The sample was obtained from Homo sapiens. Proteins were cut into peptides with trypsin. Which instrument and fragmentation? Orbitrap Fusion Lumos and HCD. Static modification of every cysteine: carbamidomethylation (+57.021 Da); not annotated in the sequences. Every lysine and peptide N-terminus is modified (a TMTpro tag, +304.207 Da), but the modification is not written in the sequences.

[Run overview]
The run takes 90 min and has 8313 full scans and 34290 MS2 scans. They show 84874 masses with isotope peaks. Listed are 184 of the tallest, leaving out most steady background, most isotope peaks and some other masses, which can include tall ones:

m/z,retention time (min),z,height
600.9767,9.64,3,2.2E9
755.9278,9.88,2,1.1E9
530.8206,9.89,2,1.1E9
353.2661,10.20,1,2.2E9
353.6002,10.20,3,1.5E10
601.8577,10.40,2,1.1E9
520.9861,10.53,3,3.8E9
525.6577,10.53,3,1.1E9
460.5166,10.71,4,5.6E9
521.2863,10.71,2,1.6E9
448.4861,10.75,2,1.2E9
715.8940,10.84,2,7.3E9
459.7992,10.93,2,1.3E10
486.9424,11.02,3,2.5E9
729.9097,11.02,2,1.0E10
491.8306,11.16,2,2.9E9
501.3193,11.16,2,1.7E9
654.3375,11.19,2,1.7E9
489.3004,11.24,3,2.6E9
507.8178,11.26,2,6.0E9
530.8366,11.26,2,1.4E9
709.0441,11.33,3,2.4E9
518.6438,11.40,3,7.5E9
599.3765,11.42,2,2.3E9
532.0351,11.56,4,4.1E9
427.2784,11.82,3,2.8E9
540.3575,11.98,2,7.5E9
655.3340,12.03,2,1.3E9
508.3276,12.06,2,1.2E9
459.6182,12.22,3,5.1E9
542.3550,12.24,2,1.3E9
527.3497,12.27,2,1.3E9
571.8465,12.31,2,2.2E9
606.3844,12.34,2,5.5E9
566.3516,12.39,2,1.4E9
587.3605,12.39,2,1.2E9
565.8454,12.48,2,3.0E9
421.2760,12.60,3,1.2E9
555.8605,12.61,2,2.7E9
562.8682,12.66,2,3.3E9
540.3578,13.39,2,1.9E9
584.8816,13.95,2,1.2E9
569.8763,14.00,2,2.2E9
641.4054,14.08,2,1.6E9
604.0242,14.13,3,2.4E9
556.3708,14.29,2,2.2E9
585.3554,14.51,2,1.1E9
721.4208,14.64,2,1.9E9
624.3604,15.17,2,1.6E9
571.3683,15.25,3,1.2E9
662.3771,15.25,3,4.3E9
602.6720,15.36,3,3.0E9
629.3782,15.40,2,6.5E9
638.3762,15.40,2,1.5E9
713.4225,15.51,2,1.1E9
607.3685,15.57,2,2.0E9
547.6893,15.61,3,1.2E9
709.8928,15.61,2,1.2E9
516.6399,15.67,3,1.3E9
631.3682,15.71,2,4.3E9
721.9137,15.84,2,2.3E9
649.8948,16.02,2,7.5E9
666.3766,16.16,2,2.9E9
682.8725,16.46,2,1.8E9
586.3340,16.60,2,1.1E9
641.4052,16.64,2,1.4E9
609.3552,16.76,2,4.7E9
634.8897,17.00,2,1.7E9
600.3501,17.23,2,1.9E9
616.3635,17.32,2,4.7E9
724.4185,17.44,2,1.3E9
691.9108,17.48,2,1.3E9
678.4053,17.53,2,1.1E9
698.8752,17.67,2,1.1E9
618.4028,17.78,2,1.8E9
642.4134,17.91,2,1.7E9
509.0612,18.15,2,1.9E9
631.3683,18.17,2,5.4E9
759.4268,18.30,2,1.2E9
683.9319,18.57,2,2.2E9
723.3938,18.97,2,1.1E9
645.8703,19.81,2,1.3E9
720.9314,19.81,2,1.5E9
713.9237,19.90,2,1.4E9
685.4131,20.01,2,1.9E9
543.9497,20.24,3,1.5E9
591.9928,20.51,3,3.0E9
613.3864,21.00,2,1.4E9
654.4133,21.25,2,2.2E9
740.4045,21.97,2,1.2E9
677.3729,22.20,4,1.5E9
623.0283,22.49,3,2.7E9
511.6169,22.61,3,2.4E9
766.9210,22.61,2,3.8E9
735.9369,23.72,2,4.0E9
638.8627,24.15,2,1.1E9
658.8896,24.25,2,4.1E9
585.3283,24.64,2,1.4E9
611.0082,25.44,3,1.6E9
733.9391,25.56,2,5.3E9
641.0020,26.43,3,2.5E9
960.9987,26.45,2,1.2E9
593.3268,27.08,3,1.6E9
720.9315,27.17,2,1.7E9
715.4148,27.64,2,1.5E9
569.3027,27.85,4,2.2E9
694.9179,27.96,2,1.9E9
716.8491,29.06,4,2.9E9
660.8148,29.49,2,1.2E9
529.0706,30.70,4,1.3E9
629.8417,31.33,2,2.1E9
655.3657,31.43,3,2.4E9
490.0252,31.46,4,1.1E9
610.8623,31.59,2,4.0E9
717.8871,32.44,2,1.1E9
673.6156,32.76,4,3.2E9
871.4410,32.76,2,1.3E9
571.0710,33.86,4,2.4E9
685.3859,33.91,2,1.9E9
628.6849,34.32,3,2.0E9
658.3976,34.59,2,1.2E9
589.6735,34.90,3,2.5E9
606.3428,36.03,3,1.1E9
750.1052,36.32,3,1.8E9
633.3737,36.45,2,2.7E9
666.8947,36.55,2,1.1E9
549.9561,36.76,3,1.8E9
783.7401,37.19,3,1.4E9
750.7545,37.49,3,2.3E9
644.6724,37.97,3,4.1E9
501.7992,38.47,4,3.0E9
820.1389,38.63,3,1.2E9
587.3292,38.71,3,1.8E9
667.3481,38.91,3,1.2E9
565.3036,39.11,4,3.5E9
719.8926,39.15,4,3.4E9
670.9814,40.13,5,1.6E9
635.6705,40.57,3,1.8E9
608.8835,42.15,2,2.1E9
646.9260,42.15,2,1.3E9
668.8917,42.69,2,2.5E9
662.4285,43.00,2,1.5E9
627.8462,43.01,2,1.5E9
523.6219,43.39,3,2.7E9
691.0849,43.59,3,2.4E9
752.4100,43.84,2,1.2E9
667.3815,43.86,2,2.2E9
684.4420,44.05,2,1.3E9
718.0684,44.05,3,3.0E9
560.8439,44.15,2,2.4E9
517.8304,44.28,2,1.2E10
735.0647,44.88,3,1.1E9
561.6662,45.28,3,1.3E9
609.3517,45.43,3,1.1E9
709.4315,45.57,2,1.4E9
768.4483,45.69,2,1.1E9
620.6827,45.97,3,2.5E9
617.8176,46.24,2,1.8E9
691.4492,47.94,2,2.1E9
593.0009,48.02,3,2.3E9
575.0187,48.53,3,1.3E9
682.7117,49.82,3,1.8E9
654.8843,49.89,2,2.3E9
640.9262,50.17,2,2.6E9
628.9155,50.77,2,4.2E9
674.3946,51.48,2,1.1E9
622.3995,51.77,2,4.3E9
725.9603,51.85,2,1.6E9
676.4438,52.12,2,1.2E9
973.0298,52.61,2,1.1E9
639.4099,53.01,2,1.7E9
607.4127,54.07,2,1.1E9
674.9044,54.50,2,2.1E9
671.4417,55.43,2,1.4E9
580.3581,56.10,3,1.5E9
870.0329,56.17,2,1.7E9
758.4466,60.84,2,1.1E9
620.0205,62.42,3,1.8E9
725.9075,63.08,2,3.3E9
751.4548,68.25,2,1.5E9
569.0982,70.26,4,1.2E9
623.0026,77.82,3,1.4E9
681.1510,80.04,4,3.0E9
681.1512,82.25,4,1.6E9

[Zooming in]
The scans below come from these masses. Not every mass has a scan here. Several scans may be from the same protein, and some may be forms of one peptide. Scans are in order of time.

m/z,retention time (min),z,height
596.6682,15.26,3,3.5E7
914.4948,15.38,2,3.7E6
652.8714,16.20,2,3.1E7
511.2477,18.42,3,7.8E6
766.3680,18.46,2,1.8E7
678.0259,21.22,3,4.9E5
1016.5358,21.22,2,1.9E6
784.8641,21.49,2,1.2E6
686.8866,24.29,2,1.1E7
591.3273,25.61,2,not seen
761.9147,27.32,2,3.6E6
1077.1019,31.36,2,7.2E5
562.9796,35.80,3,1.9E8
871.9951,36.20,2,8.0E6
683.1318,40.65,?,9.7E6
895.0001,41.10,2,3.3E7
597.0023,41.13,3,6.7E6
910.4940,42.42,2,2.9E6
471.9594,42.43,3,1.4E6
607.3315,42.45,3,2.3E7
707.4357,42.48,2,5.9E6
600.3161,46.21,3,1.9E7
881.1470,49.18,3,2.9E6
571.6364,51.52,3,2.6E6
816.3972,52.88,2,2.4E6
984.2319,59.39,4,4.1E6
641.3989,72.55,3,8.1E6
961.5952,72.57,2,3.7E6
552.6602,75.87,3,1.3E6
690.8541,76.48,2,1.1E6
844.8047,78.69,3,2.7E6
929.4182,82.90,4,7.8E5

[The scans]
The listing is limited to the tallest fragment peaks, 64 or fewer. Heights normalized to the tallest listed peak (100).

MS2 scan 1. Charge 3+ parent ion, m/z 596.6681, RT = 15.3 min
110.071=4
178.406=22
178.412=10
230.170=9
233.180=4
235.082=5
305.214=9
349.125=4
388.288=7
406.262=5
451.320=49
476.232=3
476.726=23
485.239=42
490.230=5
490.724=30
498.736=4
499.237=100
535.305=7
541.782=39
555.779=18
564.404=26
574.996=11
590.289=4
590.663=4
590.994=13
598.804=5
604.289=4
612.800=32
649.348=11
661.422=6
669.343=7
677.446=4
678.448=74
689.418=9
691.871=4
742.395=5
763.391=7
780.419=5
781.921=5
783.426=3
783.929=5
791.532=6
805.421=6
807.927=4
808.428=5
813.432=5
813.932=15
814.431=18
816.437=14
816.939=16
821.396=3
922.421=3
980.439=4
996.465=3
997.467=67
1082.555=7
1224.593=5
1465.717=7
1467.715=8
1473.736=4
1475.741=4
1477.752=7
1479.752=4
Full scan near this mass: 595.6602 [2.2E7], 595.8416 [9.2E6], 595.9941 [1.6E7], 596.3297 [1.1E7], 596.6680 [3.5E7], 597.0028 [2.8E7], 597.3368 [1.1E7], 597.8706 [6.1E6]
What each peak is:
451.320  y1 +K
564.404  y2 +L
678.448  y3 +N
791.532  y4 +I
691.871  y9++
406.262  b1 +T
535.305  b2 +E
649.348  b3 +N
763.391  b4 +N
997.467  b6 +D(-18.01)H
499.237  b6++
555.779  b7++ +I
1224.593  b8 +N
612.800  b8++
669.343  b9++ +L
661.422  y3-NH3
980.439  b6-NH3
490.230  b6-H2O++
490.724  b6-NH3++
604.289  b8-NH3++
590.663  parent-H2O+++
590.994  parent-NH3+++
235.082  int(D(-18.01)H)
349.125  int(ND(-18.01)H)
110.071  imm H
305.214  cleaved tag
Sequences that fit:
1. TENND(-18.01)HINLK (confidence 0.90)
Protein: Small ubiquitin-related modifier 2 (SUMO2, P61956)

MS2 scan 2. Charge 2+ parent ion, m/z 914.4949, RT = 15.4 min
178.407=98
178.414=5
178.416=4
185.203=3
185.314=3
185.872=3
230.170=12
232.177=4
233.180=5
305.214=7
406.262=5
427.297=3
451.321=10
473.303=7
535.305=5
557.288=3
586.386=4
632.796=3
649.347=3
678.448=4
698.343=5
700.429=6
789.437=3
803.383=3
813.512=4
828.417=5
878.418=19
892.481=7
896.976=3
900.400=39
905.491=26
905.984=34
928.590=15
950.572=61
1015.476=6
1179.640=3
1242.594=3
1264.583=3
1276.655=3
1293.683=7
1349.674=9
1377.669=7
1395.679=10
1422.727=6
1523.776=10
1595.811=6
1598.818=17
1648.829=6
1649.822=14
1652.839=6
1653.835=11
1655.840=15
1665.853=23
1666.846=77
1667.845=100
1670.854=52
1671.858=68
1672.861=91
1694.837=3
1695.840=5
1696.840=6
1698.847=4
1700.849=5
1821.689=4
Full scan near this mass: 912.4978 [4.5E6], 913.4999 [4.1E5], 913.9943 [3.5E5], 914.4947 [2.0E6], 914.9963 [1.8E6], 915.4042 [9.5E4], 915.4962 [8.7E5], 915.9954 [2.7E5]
What each peak is: no ion series assigned
Sequences that fit: no reliable match

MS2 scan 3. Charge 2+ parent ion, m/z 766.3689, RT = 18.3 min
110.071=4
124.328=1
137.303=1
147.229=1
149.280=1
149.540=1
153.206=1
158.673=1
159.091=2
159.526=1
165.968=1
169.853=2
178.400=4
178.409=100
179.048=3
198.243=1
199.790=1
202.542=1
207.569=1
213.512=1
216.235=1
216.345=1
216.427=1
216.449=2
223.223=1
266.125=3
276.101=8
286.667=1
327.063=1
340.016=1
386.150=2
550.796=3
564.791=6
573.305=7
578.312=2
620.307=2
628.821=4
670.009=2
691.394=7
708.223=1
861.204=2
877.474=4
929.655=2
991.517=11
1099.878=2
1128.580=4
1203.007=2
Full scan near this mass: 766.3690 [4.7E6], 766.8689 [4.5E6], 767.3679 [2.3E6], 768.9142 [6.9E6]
What each peak is:
179.048  y1 +C
276.101  y2 +P
578.312  b3 +EGS
691.394  b4 +I
877.474  b5 +W
991.517  b6 +N
1128.580  b7 +H
564.791  b7++
628.821  b8++ +Q
386.150  y3-H2O
620.307  b8-NH3++
110.071  imm H
159.091  imm W
Sequences that fit:
1. EGSIWNHQPC (confidence 0.99)
Protein: Vesicular integral-membrane protein VIP36 (LMAN2, Q12907)

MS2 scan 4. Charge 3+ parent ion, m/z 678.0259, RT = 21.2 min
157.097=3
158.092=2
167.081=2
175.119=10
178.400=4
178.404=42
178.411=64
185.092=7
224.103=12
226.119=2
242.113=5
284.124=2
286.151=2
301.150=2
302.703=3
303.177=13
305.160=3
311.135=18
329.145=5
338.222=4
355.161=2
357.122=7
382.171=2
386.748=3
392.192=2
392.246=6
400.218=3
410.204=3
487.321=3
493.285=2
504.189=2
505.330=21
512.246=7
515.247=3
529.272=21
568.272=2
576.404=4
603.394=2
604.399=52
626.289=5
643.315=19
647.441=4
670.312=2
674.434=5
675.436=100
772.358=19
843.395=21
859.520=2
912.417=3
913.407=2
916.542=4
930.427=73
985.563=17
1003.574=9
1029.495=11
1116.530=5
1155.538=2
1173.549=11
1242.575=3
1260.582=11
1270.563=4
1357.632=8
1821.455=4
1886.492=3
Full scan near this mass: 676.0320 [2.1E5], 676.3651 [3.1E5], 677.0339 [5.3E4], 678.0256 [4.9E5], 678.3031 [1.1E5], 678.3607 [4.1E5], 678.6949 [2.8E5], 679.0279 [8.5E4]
What each peak is:
175.119  y1 +R
303.177  y2 +Q
529.272  y4 +PE
643.315  y5 +N
772.358  y6 +E
843.395  y7 +A
930.427  y8 +S
1029.495  y9 +V
515.247  y9++
1116.530  y10 +S
1173.549  y11 +G
1260.582  y12 +S
1357.632  y13 +P
392.246  b1 +S
505.330  b2 +L
604.399  b3 +V
675.436  b4 +A
859.520  b6 +PS
916.542  b7 +G
1003.574  b8 +S
158.092  y1-NH3
286.151  y2-NH3
512.246  y4-NH3
626.289  y5-NH3
912.417  y8-H2O
913.407  y8-NH3
1155.538  y11-H2O
1242.575  y12-H2O
670.312  y13-H2O++
487.321  b2-H2O
985.563  b8-H2O
576.404  a3
647.441  a4
157.097  int(PS-CO)
167.081  int(PS-H2O)
185.092  int(PS)
224.103  int(PSG-H2O)
242.113  int(PSG)
329.145  int(PSGS)
355.161  int(PEQ)
Sequences that fit:
1. SLVAPSGSVSAENPEQR (confidence 0.99)
Protein: Dynamin-binding protein (DNMBP, Q6XZF7)

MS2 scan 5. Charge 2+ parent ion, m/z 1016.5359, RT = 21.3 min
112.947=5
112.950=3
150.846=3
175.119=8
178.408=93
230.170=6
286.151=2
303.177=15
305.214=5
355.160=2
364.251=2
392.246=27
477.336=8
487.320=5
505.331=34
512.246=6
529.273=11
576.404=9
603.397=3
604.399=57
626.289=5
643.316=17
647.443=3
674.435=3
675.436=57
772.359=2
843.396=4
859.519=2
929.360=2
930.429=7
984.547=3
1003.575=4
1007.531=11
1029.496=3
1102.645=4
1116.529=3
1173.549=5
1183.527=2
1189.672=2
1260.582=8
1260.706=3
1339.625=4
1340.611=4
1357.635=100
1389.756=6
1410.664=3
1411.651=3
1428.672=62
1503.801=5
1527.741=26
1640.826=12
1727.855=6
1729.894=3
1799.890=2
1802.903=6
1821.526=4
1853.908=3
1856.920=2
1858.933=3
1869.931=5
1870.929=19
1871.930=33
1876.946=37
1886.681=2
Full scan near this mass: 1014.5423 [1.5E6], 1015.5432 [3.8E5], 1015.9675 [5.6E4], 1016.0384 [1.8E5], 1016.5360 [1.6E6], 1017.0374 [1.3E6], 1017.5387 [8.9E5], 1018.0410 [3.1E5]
The same neutral mass as scan 4, in a different charge state and at about the same time. The peaks in common include that scan's y6, y7, y8, y9, y10, y11, y12 and y13.
What each peak is:
175.119  y1 +R
303.177  y2 +Q
529.273  y4 +PE
643.316  y5 +N
772.359  y6 +E
843.396  y7 +A
930.429  y8 +S
1029.496  y9 +V
1116.529  y10 +S
1173.549  y11 +G
1260.582  y12 +S
1357.635  y13 +P
1428.672  y14 +A
1527.741  y15 +V
1640.826  y16 +L
392.246  b1 +S
505.331  b2 +L
604.399  b3 +V
675.436  b4 +A
859.519  b6 +PS
1003.575  b8 +GS
1102.645  b9 +V
1189.672  b10 +S
1260.706  b11 +A
1389.756  b12 +E
1503.801  b13 +N
1729.894  b15 +PE
286.151  y2-NH3
512.246  y4-NH3
626.289  y5-NH3
1339.625  y13-H2O
1340.611  y13-NH3
1410.664  y14-H2O
1411.651  y14-NH3
487.320  b2-H2O
364.251  a1
477.336  a2
576.404  a3
647.443  a4
1007.531  parent-H2O++
355.160  int(PEQ)
305.214  cleaved tag
Sequences that fit:
1. SLVAPSGSVSAENPEQR (confidence 0.99)
Protein: Dynamin-binding protein (DNMBP, Q6XZF7)

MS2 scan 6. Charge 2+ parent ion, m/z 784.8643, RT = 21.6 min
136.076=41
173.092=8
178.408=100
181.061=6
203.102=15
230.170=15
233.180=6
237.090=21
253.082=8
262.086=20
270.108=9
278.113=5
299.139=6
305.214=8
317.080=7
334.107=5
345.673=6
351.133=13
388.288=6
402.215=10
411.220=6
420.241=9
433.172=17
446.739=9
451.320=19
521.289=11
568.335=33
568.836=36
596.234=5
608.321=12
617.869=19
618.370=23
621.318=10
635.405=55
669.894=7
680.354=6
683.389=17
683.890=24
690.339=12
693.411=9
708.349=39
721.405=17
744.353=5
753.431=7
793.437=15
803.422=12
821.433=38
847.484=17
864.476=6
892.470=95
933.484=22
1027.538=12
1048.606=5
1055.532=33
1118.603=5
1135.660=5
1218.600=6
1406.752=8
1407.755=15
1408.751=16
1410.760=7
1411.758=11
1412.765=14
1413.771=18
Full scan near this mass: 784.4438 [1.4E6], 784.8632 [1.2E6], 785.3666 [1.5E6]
What each peak is:
237.090  y2 +M(+15.99)A
351.133  y3 +N
420.241  b1 +D
621.318  b3 +SN
708.349  b4 +S
821.433  b5 +L
892.470  b6 +A
1055.532  b7 +Y
1218.600  b8 +Y
173.092  y2-CH4SO
334.107  y3-NH3
690.339  b4-H2O
803.422  b5-H2O
680.354  a4
793.437  a5
864.476  a6
1027.538  a7
136.076  imm Y
305.214  cleaved tag
Sequences that fit:
1. DSNSLAYYNM(+15.99)A (confidence 0.99)
Protein: Splicing factor 3A subunit 1 (SF3A1, Q15459)

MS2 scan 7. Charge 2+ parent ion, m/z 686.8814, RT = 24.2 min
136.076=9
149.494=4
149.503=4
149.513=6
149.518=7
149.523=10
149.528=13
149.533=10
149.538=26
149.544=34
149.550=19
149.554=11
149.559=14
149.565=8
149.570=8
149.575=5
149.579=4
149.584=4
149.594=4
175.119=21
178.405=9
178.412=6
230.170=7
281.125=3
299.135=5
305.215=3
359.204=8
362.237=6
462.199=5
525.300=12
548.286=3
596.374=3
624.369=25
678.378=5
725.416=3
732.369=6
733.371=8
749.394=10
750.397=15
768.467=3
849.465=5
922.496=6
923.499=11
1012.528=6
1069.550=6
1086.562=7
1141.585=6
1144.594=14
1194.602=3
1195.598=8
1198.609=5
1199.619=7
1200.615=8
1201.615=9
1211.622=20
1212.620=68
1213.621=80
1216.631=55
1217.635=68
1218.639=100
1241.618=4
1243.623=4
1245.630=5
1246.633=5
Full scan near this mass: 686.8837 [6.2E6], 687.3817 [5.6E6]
What each peak is:
175.119  y1 +R
749.394  y6
362.237  b1 +G
525.300  b2 +Y
624.369  b3 +V
922.496  b6 +PSN
548.286  y4-NH3
732.369  y6-NH3
596.374  a3
136.076  imm Y
305.215  cleaved tag
Sequences that fit:
1. GYVPSNYIR (confidence 0.90)
Protein: Dynamin-binding protein (DNMBP, Q6XZF7)

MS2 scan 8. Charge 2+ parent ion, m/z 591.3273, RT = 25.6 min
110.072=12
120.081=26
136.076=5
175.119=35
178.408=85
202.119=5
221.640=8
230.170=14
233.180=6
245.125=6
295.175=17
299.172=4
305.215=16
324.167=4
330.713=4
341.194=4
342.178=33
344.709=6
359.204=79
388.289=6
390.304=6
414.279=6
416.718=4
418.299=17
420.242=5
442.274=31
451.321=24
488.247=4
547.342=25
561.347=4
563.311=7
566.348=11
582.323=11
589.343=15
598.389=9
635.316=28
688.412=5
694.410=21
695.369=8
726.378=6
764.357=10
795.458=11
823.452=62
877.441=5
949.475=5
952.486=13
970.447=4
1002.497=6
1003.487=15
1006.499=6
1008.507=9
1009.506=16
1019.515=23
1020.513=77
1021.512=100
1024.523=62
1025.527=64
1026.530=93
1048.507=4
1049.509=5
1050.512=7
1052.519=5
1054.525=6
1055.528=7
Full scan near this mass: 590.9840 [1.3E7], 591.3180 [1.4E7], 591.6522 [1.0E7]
What each peak is:
175.119  y1 +R
359.204  y3 +PS
488.247  y4 +E
635.316  y5 +F
764.357  y6 +E
418.299  b1 +L
547.342  b2 +E
694.410  b3 +F
823.452  b4 +E
245.125  y2-NH3
341.194  y3-H2O
342.178  y3-NH3
390.304  a1
795.458  a4
582.323  parent-H2O++
120.081  imm F
305.215  cleaved tag
Sequences that fit:
1. LEFEPSR (confidence 0.95)
Protein: F-box/LRR-repeat protein 8 (FBXL8, Q96CD0)

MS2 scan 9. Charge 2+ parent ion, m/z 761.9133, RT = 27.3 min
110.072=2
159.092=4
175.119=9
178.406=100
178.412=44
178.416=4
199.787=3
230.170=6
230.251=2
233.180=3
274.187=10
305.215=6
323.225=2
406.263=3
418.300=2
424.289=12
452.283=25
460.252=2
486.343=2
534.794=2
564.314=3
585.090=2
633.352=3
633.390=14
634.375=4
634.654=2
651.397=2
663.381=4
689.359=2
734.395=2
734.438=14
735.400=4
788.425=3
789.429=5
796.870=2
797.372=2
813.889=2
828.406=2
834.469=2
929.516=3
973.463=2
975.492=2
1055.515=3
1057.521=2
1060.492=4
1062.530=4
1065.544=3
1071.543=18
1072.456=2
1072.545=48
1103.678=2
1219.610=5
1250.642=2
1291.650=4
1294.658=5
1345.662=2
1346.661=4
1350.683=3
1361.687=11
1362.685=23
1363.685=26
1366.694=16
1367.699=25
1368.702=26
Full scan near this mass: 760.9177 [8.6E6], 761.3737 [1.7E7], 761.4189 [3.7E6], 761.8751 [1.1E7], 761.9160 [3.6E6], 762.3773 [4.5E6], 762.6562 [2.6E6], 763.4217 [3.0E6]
What each peak is:
175.119  y1 +R
274.187  y2 +V
460.252  y4 +GE
689.359  y7 +GTA
788.425  y8 +V
1071.543  y11 +PGE
452.283  b1 +F
735.400  b4 +PGE
834.469  b5 +V
424.289  a1
305.215  cleaved tag
Sequences that fit:
1. FPGEVGTAGEVR (confidence 0.99)
Protein: Protein capicua homolog (CIC, Q96RK0)

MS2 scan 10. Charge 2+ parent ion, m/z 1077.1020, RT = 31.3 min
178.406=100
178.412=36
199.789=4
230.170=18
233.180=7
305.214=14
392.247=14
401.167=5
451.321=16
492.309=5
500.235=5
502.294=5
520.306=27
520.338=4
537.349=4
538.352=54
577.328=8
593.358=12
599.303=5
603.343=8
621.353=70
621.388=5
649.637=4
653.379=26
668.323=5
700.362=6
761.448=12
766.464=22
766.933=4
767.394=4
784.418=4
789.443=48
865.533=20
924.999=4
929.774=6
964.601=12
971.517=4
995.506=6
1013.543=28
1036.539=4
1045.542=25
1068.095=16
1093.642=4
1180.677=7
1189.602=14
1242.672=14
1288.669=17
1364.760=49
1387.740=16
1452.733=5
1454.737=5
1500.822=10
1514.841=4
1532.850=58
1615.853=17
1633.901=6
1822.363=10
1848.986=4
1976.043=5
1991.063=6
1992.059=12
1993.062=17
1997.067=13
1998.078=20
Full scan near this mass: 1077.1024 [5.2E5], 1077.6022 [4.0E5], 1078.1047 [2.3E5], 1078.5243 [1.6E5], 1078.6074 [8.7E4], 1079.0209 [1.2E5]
What each peak is:
451.321  y1 +K
538.352  y2 +S
653.379  y3 +D
766.464  y4 +L
865.533  y5 +V
964.601  y6 +V
1093.642  y7 +E
1180.677  y8 +S
1364.760  y10 +PS
1532.850  y12 +PA
766.933  y12++
1633.901  y13 +T
392.247  b1 +S
520.306  b2 +Q
621.353  b3 +T
789.443  b5 +PA
1189.602  b9
1288.669  b10 +V
1387.740  b11 +V
1500.822  b12 +L
1615.853  b13 +D
520.338  y2-H2O
1514.841  y12-H2O
502.294  b2-H2O
603.343  b3-H2O
492.309  a2
593.358  a3
761.448  a5
1068.095  parent-H2O++
401.167  int(PSSE)
500.235  int(PSSEV)
599.303  int(PSSEVV)
305.214  cleaved tag
Sequences that fit:
1. SQTPAPSSEVVLDSK (confidence 0.99)
Protein: Golgi membrane protein 1 (GOLM1, Q8NBJ4)

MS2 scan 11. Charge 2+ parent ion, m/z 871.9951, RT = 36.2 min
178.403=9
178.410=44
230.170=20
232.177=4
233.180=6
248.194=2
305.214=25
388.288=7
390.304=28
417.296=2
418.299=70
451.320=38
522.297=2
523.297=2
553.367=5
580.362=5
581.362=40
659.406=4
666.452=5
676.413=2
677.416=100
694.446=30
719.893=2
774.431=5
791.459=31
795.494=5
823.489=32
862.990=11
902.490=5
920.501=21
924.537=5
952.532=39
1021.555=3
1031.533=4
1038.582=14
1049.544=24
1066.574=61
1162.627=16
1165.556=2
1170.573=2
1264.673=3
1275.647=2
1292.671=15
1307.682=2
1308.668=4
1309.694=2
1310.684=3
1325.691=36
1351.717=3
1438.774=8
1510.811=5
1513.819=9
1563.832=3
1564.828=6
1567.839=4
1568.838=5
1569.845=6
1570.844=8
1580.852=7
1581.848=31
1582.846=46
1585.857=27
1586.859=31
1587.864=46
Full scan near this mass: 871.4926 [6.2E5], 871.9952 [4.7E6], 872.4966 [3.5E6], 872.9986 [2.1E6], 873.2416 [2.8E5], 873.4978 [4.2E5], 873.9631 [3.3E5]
What each peak is:
451.320  y1 +K
580.362  y2 +E
677.416  y3 +P
791.459  y4 +N
920.501  y5 +E
1049.544  y6 +E
1162.627  y7 +L
1325.691  y8 +Y
418.299  b1 +I
581.362  b2 +Y
694.446  b3 +L
823.489  b4 +E
952.532  b5 +E
1066.574  b6 +N
1292.671  b8 +PE
659.406  y3-H2O
774.431  y4-NH3
902.490  y5-H2O
1031.533  y6-H2O
1307.682  y8-H2O
1308.668  y8-NH3
1275.647  b8-NH3
390.304  a1
553.367  a2
666.452  a3
795.494  a4
924.537  a5
1038.582  a6
1264.673  a8
862.990  parent-H2O++
305.214  cleaved tag
Sequences that fit:
1. IYLEENPEK (confidence 0.99)
Protein: Rho guanine nucleotide exchange factor 12 (ARHGEF12, Q9NZN5)

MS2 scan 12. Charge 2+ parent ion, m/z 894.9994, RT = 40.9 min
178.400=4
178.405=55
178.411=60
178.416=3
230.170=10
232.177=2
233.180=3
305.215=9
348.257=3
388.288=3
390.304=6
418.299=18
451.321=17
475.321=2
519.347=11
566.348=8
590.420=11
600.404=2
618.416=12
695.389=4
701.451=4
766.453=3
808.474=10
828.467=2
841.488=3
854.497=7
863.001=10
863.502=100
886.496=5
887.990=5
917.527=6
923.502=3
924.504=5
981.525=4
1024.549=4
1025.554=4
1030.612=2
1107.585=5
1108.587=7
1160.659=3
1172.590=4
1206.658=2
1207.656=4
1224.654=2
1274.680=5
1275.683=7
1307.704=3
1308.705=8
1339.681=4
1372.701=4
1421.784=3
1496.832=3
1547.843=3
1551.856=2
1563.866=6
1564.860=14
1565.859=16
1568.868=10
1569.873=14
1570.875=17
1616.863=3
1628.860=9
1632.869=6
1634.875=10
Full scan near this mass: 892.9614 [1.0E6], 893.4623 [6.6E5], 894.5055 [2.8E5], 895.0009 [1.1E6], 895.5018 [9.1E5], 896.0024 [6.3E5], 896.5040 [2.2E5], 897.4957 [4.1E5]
What each peak is:
451.321  y1 +K
566.348  y2 +D
695.389  y3 +E
808.474  y4 +L
923.502  y5 +D
1024.549  y6 +T
418.299  b1 +L
519.347  b2 +T
618.416  b3 +V
981.525  b6 +M(+15.99)TD
1107.585  y7-CH4SO
1206.658  y8-CH4SO
1307.704  y9-CH4SO
600.404  b3-H2O
701.451  b4-CH4SO
917.527  b6-CH4SO
1030.612  b7-CH4SO
1274.680  b9-CH4SO
390.304  a1
590.420  a3
863.001  parent-CH4SO++
305.215  cleaved tag
1025.554  y6 isotope
1108.587  y7-CH4SO isotope
1275.683  b9-CH4SO isotope
Sequences that fit:
1. LTVM(+15.99)TDLEDK (confidence 0.99)
Protein: Vesicular integral-membrane protein VIP36 (LMAN2, Q12907)

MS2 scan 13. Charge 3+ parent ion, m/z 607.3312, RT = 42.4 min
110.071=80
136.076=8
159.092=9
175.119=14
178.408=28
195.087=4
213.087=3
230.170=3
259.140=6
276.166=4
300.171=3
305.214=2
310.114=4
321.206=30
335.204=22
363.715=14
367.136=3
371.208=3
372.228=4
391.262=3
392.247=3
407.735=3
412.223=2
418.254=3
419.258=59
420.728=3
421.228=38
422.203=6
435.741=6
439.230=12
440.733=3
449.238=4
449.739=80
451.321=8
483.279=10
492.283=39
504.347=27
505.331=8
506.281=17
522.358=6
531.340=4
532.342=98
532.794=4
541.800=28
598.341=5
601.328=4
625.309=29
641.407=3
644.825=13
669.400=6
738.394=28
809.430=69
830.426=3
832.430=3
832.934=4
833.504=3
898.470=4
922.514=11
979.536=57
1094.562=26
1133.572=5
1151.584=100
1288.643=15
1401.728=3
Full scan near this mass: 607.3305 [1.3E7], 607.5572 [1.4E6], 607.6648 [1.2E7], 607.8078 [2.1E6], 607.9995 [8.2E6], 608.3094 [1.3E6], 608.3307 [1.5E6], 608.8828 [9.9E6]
What each peak is:
175.119  y1 +R
276.166  y2 +T
439.230  y3 +Y
625.309  y4 +W
738.394  y5 +L
809.430  y6 +A
922.514  y7 +I
979.536  y8 +G
1094.562  y9 +D
1151.584  y10 +G
1288.643  y11 +H
644.825  y11++
1401.728  y12 +L
419.258  b1 +N
532.342  b2 +L
669.400  b3 +H
335.204  b3++
363.715  b4++ +G
421.228  b5++ +D
898.470  b6 +G
449.739  b6++
506.281  b7++ +I
541.800  b8++ +A
598.341  b9++ +L
259.140  y2-NH3
422.203  y3-NH3
1133.572  y10-H2O
412.223  b5-H2O++
440.733  b6-H2O++
532.794  b8-H2O++
391.262  a1
504.347  a2
641.407  a3
601.328  parent-H2O+++
195.087  int(HG)
300.171  int(LW)
310.114  int(HGD)
367.136  int(HGDG)
371.208  int(ALW)
110.071  imm H
136.076  imm Y
159.092  imm W
305.214  cleaved tag
Sequences that fit:
1. NLHGDGIALWYTR (confidence 0.99)
Protein: Vesicular integral-membrane protein VIP36 (LMAN2, Q12907)

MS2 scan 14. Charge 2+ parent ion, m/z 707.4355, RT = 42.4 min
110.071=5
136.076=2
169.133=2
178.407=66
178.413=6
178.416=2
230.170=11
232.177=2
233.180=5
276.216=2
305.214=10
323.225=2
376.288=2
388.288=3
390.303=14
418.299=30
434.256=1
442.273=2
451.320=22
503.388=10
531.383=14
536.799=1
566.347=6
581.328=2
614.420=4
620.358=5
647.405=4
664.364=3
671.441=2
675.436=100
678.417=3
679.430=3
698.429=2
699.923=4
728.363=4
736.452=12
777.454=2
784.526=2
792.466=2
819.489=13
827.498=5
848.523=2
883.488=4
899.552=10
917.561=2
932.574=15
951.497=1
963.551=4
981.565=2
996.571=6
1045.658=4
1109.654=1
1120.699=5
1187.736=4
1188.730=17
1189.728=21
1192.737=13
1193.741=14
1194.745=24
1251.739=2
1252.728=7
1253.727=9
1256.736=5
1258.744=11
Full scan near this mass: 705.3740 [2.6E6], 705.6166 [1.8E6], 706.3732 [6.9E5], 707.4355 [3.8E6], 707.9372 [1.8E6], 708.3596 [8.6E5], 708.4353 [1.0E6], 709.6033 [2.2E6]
What each peak is:
451.320  y1 +K
566.347  y2 +D
679.430  y3 +L
736.452  y4 +G
883.488  y5 +M(+15.99)
996.571  y6 +I
418.299  b1 +I
531.383  b2 +I
678.417  b3 +M(+15.99)
848.523  b5 +GL
963.551  b6 +D
819.489  y5-CH4SO
932.574  y6-CH4SO
614.420  b3-CH4SO
671.441  b4-CH4SO
784.526  b5-CH4SO
899.552  b6-CH4SO
390.303  a1
503.388  a2
675.436  parent-CH4SO++
698.429  parent-H2O++
305.214  cleaved tag
Sequences that fit:
1. IIM(+15.99)GLDK (confidence 0.99)
Protein: Nuclear cap-binding protein subunit 2 (NCBP2, P52298)

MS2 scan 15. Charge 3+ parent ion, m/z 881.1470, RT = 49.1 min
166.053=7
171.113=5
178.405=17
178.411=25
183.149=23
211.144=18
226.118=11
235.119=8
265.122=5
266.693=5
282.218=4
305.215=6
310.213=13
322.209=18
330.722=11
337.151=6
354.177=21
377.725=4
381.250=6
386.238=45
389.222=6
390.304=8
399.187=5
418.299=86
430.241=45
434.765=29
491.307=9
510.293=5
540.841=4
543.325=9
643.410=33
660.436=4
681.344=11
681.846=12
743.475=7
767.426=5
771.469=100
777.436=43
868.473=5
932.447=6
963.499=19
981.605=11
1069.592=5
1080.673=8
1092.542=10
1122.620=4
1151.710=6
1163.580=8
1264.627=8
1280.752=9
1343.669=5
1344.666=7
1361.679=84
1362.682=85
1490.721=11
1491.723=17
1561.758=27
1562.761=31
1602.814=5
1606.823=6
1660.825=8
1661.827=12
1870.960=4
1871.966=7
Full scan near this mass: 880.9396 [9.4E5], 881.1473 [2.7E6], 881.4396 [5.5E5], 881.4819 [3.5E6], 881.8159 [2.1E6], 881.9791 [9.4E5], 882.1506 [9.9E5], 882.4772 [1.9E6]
What each peak is:
430.241  y4
543.325  y5 +L
777.436  y7 +PH
389.222  y7++
963.499  y9 +GE
1092.542  y10 +E
1163.580  y11 +A
1264.627  y12 +T
1361.679  y13 +P
681.344  y13++
1490.721  y14 +E
1561.758  y15 +A
1660.825  y16 +V
1870.960  y18 +PL
418.299  b1 +L
643.410  b3 +PQ
771.469  b4 +Q
981.605  b6 +PL
1080.673  b7 +V
1151.710  b8 +A
1280.752  b9 +E
1343.669  y13-H2O
390.304  a1
743.475  a4
171.113  int(VA)
183.149  int(PL-CO)
211.144  int(PL)
226.118  int(PQ)
235.119  int(PH)
310.213  int(PLV)
354.177  int(PQQ)
381.250  int(PLVA)
399.187  int(AEPT)
510.293  int(PLVAE)
305.215  cleaved tag
681.846  y13++ isotope
1344.666  y13-H2O isotope
1362.682  y13 isotope
1491.723  y14 isotope
1562.761  y15 isotope
1661.827  y16 isotope
1871.966  y18 isotope
Sequences that fit:
1. LPQQPLVAEPTAEGEPHLPTGR (confidence 0.99)
Protein: Transmembrane and coiled-coil domain-containing protein 4 (TMCO4, Q5TGY1)

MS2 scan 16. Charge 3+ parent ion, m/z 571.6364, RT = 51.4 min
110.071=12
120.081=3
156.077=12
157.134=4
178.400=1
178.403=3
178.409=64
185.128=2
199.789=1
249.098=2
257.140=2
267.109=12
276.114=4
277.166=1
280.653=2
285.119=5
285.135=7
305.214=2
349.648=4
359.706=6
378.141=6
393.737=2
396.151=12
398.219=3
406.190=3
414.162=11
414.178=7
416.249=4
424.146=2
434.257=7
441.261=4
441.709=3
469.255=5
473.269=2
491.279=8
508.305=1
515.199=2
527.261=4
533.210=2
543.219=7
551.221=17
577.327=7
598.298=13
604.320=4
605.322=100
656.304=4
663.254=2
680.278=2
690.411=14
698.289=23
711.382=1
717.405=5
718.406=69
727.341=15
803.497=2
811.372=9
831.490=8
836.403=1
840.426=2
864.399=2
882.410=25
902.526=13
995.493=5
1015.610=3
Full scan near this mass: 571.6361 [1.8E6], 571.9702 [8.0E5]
What each peak is:
156.077  y1 +H
285.119  y2 +E
414.162  y3 +E
551.221  y4 +H
276.114  y4++
698.289  y5 +F
349.648  y5++
811.372  y6 +I
406.190  y6++
882.410  y7 +A
441.709  y7++
995.493  y8 +I
434.257  b1 +E
491.279  b2 +G
605.322  b3 +N
718.406  b4 +L
831.490  b5 +I
902.526  b6 +A
1015.610  b7 +I
267.109  y2-H2O
396.151  y3-H2O
533.210  y4-H2O
680.278  y5-H2O
864.399  y7-H2O
473.269  b2-H2O
577.327  a3
690.411  a4
803.497  a5
157.134  int(IA-CO)
185.128  int(IA)
257.140  int(FH-CO)
285.135  int(FH)
398.219  int(IFH)
414.178  int(FHE)
469.255  int(AIFH)
527.261  int(IFHE)
543.219  int(FHEE)
110.071  imm H
120.081  imm F
305.214  cleaved tag
Sequences that fit:
1. EGNLIAIFHEEH (confidence 0.99)
Protein: Dynamin-binding protein (DNMBP, Q6XZF7)

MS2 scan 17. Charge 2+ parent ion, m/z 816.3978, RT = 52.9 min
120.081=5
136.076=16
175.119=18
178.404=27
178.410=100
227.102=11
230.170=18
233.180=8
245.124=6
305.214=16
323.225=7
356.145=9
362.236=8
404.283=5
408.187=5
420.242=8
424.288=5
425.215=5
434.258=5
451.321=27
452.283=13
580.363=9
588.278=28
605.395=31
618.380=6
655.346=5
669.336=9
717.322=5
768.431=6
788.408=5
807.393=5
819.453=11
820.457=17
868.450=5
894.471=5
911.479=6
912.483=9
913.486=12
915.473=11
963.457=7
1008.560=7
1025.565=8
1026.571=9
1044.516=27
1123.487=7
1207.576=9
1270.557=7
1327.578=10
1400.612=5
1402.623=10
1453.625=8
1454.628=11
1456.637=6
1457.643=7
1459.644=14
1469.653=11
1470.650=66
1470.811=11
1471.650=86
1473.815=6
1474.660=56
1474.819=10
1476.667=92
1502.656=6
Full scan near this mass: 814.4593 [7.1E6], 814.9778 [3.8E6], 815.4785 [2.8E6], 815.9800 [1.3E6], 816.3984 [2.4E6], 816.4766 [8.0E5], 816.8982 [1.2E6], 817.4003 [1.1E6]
What each peak is:
175.119  y1 +R
425.215  y3 +YS
588.278  y4 +Y
717.322  y5 +E
963.457  y7 +FV
1123.487  y8 +C
1270.557  y9 +F
362.236  b1 +G
669.336  b3 +FC
915.473  b5 +FV
1044.516  b6 +E
1207.576  b7 +Y
245.124  y2-NH3
408.187  y3-NH3
807.393  parent-H2O++
120.081  imm F
136.076  imm Y
305.214  cleaved tag
Sequences that fit:
1. GFCFVEYYSR (confidence 0.99)
Protein: Nuclear cap-binding protein subunit 2 (NCBP2, P52298)

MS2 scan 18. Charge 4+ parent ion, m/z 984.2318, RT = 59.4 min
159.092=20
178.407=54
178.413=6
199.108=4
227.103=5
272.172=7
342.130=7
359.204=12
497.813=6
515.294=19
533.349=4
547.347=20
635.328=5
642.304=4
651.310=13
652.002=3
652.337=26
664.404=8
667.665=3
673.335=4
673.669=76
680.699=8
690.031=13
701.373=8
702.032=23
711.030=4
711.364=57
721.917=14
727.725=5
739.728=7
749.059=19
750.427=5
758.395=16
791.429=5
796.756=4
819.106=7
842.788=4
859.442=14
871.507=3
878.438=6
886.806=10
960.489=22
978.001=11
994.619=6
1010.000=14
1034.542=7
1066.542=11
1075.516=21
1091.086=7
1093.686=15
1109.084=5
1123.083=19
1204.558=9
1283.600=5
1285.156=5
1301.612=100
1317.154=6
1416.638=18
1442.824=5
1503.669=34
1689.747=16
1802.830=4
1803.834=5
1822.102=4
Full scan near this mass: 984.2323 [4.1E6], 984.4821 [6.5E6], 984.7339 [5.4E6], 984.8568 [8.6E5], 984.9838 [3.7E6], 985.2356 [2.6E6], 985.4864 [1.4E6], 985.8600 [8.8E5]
What each peak is:
272.172  y2 +PR
359.204  y3 +S
515.294  y5 +GV
701.373  y6 +W
758.395  y7 +G
859.442  y8 +T
960.489  y9 +T
1075.516  y10 +D
1204.558  y11 +E
1301.612  y12 +P
651.310  y12++
1416.638  y13 +D
1503.669  y14 +S
1689.747  y15 +W
1802.830  y16 +L
994.619  b3 +KQE
497.813  b3++
1093.686  b4 +V
547.347  b4++
664.404  b6++ +PH
1442.824  b7 +D
721.917  b7++
750.427  b8++ +G
635.328  b11+++ +PM(+15.99)C
1010.000  b12++ +D
673.669  b12+++
1066.542  b13++ +L
711.364  b13+++
1123.083  b14++ +L
749.059  b14+++
1317.154  b17++ +WSD
878.438  b17+++
1283.600  y12-H2O
642.304  y12-H2O++
199.108  int(PE-CO)
227.103  int(PE)
342.130  int(DPE)
159.092  imm W
1803.834  y16 isotope
Sequences that fit:
1. KQEVPHDGPM(+15.99)CDLLWSDPEDTTGWGVSPR (confidence 0.99)
Protein: Serine/threonine-protein phosphatase 4 catalytic subunit (PPP4C, P60510)

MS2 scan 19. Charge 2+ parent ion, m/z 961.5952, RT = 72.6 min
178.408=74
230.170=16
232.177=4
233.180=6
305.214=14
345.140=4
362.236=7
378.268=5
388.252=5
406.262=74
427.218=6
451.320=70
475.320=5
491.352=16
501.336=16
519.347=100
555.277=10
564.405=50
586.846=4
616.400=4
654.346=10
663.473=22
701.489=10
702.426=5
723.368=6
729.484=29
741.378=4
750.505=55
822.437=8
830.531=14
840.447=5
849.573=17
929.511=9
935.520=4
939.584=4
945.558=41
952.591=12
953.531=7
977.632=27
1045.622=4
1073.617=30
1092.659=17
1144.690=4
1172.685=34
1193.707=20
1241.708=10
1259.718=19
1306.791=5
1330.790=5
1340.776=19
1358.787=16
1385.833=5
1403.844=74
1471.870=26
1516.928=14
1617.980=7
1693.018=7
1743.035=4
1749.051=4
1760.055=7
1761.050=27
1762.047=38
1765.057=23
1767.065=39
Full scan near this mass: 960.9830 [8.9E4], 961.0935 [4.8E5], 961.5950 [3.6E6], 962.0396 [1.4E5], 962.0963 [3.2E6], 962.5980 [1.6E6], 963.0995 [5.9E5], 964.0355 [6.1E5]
What each peak is:
451.320  y1 +K
564.405  y2 +I
663.473  y3 +V
750.505  y4 +S
849.573  y5 +V
977.632  y6 +Q
1092.659  y7 +D
1193.707  y8 +T
1306.791  y9 +L
1403.844  y10 +P
702.426  y10++
1516.928  y11 +L
406.262  b1 +T
519.347  b2 +L
616.400  b3 +P
729.484  b4 +L
830.531  b5 +T
945.558  b6 +D
1073.617  b7 +Q
1172.685  b8 +V
1259.718  b9 +S
1358.787  b10 +V
1471.870  b11 +I
1385.833  y10-H2O
501.336  b2-H2O
1241.708  b9-H2O
1340.776  b10-H2O
378.268  a1
491.352  a2
701.489  a4
1045.622  a7
1144.690  a8
1330.790  a10
952.591  parent-H2O++
345.140  int(TDQ)
427.218  int(PLTD)
555.277  int(PLTDQ)
654.346  int(PLTDQV)
305.214  cleaved tag
Sequences that fit:
1. TLPLTDQVSVIK (confidence 0.99)
Protein: Splicing factor 3A subunit 1 (SF3A1, Q15459)

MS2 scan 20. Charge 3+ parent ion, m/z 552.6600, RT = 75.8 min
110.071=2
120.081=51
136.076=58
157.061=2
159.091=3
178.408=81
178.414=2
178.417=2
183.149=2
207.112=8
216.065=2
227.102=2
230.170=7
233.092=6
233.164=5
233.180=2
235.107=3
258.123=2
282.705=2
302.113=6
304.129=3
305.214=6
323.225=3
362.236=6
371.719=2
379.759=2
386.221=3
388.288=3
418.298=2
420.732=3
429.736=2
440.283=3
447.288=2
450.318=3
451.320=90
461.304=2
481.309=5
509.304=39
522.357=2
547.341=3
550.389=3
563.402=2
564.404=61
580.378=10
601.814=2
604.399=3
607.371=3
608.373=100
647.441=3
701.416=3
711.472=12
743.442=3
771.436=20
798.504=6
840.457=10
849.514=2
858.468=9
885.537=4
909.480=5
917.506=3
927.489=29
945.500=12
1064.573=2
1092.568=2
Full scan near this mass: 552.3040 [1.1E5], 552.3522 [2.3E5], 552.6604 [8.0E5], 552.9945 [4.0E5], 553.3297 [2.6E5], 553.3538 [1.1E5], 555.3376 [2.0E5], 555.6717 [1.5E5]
What each peak is:
451.320  y1 +K
564.404  y2 +L
282.705  y2++
711.472  y3 +F
798.504  y4 +S
885.537  y5 +S
362.236  b1 +G
509.304  b2 +F
608.373  b3 +V
771.436  b4 +Y
858.468  b5 +S
945.500  b6 +S
1092.568  b7 +F
840.457  b5-H2O
927.489  b6-H2O
481.309  a2
580.378  a3
743.442  a4
917.506  a6
1064.573  a7
207.112  int(SF-CO)
235.107  int(SF)
120.081  imm F
136.076  imm Y
305.214  cleaved tag
Sequences that fit:
1. GFVYSSFLK (confidence 0.99)
Protein: Dynamin-binding protein (DNMBP, Q6XZF7)

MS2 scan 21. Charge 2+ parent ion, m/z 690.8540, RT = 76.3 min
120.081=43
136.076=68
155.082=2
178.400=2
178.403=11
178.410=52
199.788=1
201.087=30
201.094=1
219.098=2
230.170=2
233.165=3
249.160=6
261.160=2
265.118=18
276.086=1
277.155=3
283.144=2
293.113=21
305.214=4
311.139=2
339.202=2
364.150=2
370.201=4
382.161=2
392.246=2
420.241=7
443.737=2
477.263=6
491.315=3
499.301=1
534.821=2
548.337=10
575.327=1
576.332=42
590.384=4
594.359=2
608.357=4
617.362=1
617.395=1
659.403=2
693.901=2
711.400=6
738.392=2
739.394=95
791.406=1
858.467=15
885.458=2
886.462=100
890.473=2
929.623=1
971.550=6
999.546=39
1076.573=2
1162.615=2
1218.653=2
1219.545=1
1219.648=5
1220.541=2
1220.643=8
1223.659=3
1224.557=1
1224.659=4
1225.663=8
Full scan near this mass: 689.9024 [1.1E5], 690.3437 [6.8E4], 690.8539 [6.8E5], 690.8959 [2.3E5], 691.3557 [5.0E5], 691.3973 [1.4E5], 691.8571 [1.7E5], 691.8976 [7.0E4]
What each peak is:
219.098  y2 +EA
382.161  y3 +Y
420.241  b1 +D
477.263  b2 +G
576.332  b3 +V
739.394  b4 +Y
886.462  b5 +F
999.546  b6 +L
1162.615  b7 +Y
201.087  y2-H2O
364.150  y3-H2O
392.246  a1
548.337  a3
711.400  a4
858.467  a5
971.550  a6
233.165  int(FL-CO)
249.160  int(LY-CO)
261.160  int(FL)
265.118  int(YE-CO)
277.155  int(LY)
283.144  int(YF-CO)
293.113  int(YE)
311.139  int(YF)
120.081  imm F
136.076  imm Y
305.214  cleaved tag
Sequences that fit:
1. DGVYFLYEA (confidence 0.99)
Protein: Adenylosuccinate synthetase isozyme 2 (ADSS2, P30520)

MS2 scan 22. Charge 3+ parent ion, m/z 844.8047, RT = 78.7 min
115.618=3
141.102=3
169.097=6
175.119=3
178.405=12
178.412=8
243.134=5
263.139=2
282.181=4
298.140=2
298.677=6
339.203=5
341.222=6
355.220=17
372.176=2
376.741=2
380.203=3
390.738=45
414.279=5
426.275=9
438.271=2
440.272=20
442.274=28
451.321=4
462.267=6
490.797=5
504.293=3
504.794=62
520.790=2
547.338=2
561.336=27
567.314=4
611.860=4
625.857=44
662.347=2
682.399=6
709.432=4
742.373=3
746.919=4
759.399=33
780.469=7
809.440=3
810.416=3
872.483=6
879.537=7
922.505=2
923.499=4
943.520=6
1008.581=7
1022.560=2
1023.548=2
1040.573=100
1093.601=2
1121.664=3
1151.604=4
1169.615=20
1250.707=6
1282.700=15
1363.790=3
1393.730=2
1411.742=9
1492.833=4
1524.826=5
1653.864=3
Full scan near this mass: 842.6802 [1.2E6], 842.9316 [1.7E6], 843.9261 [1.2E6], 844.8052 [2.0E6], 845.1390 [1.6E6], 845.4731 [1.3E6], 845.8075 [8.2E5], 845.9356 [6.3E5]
What each peak is:
175.119  y1 +R
462.267  y4 +SVT
662.347  y6 +AE
759.399  y7 +P
380.203  y7++
872.483  y8 +L
943.520  y9 +A
1040.573  y10 +P
520.790  y10++
1169.615  y11 +E
1282.700  y12 +L
1411.742  y13 +E
1524.826  y14 +L
1653.864  y15 +E
442.274  b1 +H
298.677  b3++ +PG
709.432  b4 +L
355.220  b4++
780.469  b5 +A
390.738  b5++
879.537  b6 +V
440.272  b6++
1008.581  b7 +E
504.794  b7++
1121.664  b8 +L
561.336  b8++
1250.707  b9 +E
625.857  b9++
1363.790  b10 +L
682.399  b10++
1492.833  b11 +E
746.919  b11++
742.373  y7-NH3
1022.560  y10-H2O
1023.548  y10-NH3
1151.604  y11-H2O
1393.730  y13-H2O
414.279  a1
141.102  int(PA-CO)
169.097  int(PA)
243.134  int(EL)
282.181  int(PAL)
298.140  int(EPA)
339.203  int(PGLA)
372.176  int(ELE)
438.271  int(PGLAV)
567.314  int(PGLAVE)
Sequences that fit:
1. HPGLAVELELEPALPAESVTR (confidence 0.99)
Protein: F-box/LRR-repeat protein 8 (FBXL8, Q96CD0)

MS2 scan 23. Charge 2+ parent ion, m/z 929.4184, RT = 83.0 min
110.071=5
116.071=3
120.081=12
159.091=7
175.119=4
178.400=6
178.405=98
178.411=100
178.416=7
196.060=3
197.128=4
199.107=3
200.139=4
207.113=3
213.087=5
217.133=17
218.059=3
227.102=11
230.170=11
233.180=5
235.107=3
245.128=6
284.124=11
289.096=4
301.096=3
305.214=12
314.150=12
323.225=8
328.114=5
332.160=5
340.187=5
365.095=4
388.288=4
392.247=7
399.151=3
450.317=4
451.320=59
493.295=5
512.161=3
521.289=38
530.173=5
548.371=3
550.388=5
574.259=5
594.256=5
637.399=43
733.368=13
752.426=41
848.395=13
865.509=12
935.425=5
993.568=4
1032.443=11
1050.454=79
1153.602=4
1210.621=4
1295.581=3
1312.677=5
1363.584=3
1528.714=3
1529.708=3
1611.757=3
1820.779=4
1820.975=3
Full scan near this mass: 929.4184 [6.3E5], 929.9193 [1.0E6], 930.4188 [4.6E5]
What each peak is: no ion series assigned
Sequences that fit: unidentified
A peptide near this m/z would explain some peaks: SEPDDSDPFSFDGPEIM(+15.99)GCTGCQIDWK (4+, m/z 929.42): y1 451.320, b2 521.289, y2 637.399, b4 733.368, y3 752.426, b5 848.395, y4 865.509, b6 935.425, y5 993.568, b7 1050.454, y6 1153.602, y7 1210.621, y10 1528.714

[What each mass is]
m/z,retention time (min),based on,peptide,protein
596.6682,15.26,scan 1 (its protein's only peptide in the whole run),TENND(-18.01)HINLK,SUMO2 (rests on one peptide)
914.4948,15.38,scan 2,unknown,-
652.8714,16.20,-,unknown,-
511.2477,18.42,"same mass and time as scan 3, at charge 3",EGSIWNHQPC,LMAN2
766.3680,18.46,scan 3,EGSIWNHQPC,LMAN2
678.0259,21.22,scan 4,SLVAPSGSVSAENPEQR,DNMBP
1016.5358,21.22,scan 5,SLVAPSGSVSAENPEQR,DNMBP
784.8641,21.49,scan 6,DSNSLAYYNM(+15.99)A,SF3A1
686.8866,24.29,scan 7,GYVPSNYIR,DNMBP
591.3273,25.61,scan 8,LEFEPSR,FBXL8
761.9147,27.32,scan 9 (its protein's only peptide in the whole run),FPGEVGTAGEVR,CIC (rests on one peptide)
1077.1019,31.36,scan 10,SQTPAPSSEVVLDSK,GOLM1
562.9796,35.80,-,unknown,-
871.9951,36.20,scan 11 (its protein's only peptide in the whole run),IYLEENPEK,ARHGEF12 (rests on one peptide)
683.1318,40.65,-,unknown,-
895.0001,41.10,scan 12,LTVM(+15.99)TDLEDK,LMAN2
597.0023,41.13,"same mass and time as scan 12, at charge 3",LTVM(+15.99)TDLEDK,LMAN2
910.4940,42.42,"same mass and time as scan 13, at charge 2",NLHGDGIALWYTR,LMAN2
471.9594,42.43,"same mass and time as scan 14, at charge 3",IIM(+15.99)GLDK,NCBP2
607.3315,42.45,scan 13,NLHGDGIALWYTR,LMAN2
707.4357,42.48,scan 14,IIM(+15.99)GLDK,NCBP2
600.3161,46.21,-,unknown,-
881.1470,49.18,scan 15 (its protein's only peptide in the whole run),LPQQPLVAEPTAEGEPHLPTGR,TMCO4 (rests on one peptide)
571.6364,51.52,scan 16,EGNLIAIFHEEH,DNMBP
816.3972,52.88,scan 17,GFCFVEYYSR,NCBP2
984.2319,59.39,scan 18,KQEVPHDGPM(+15.99)CDLLWSDPEDTTGWGVSPR,PPP4C
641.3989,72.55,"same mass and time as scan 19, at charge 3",TLPLTDQVSVIK,SF3A1
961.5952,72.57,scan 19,TLPLTDQVSVIK,SF3A1
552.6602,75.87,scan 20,GFVYSSFLK,DNMBP
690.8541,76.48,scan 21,DGVYFLYEA,ADSS2
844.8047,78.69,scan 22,HPGLAVELELEPALPAESVTR,FBXL8
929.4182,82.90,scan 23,unknown,-

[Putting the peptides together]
- Scans 3, 12 and 13: 3 peptides of Vesicular integral-membrane protein VIP36 (LMAN2, Q12907). These scans cover residues 98-107, 127-139 and 224-233 of its 356 residues.
- Scans 4, 5, 7, 16 and 20: 4 peptides of Dynamin-binding protein (DNMBP, Q6XZF7). These scans cover residues 764-780, 1214-1225, 1336-1344 and 1564-1572 of its 1577 residues.
- Scans 6 and 19: 2 peptides of Splicing factor 3A subunit 1 (SF3A1, Q15459). These scans cover residues 730-741 and 766-776 of its 793 residues.
- Scans 8 and 22: 2 peptides of F-box/LRR-repeat protein 8 (FBXL8, Q96CD0). These scans cover residues 76-82 and 249-269 of its 374 residues.
- Scans 14 and 17: 2 peptides of Nuclear cap-binding protein subunit 2 (NCBP2, P52298). These scans cover residues 69-75 and 82-91 of its 156 residues.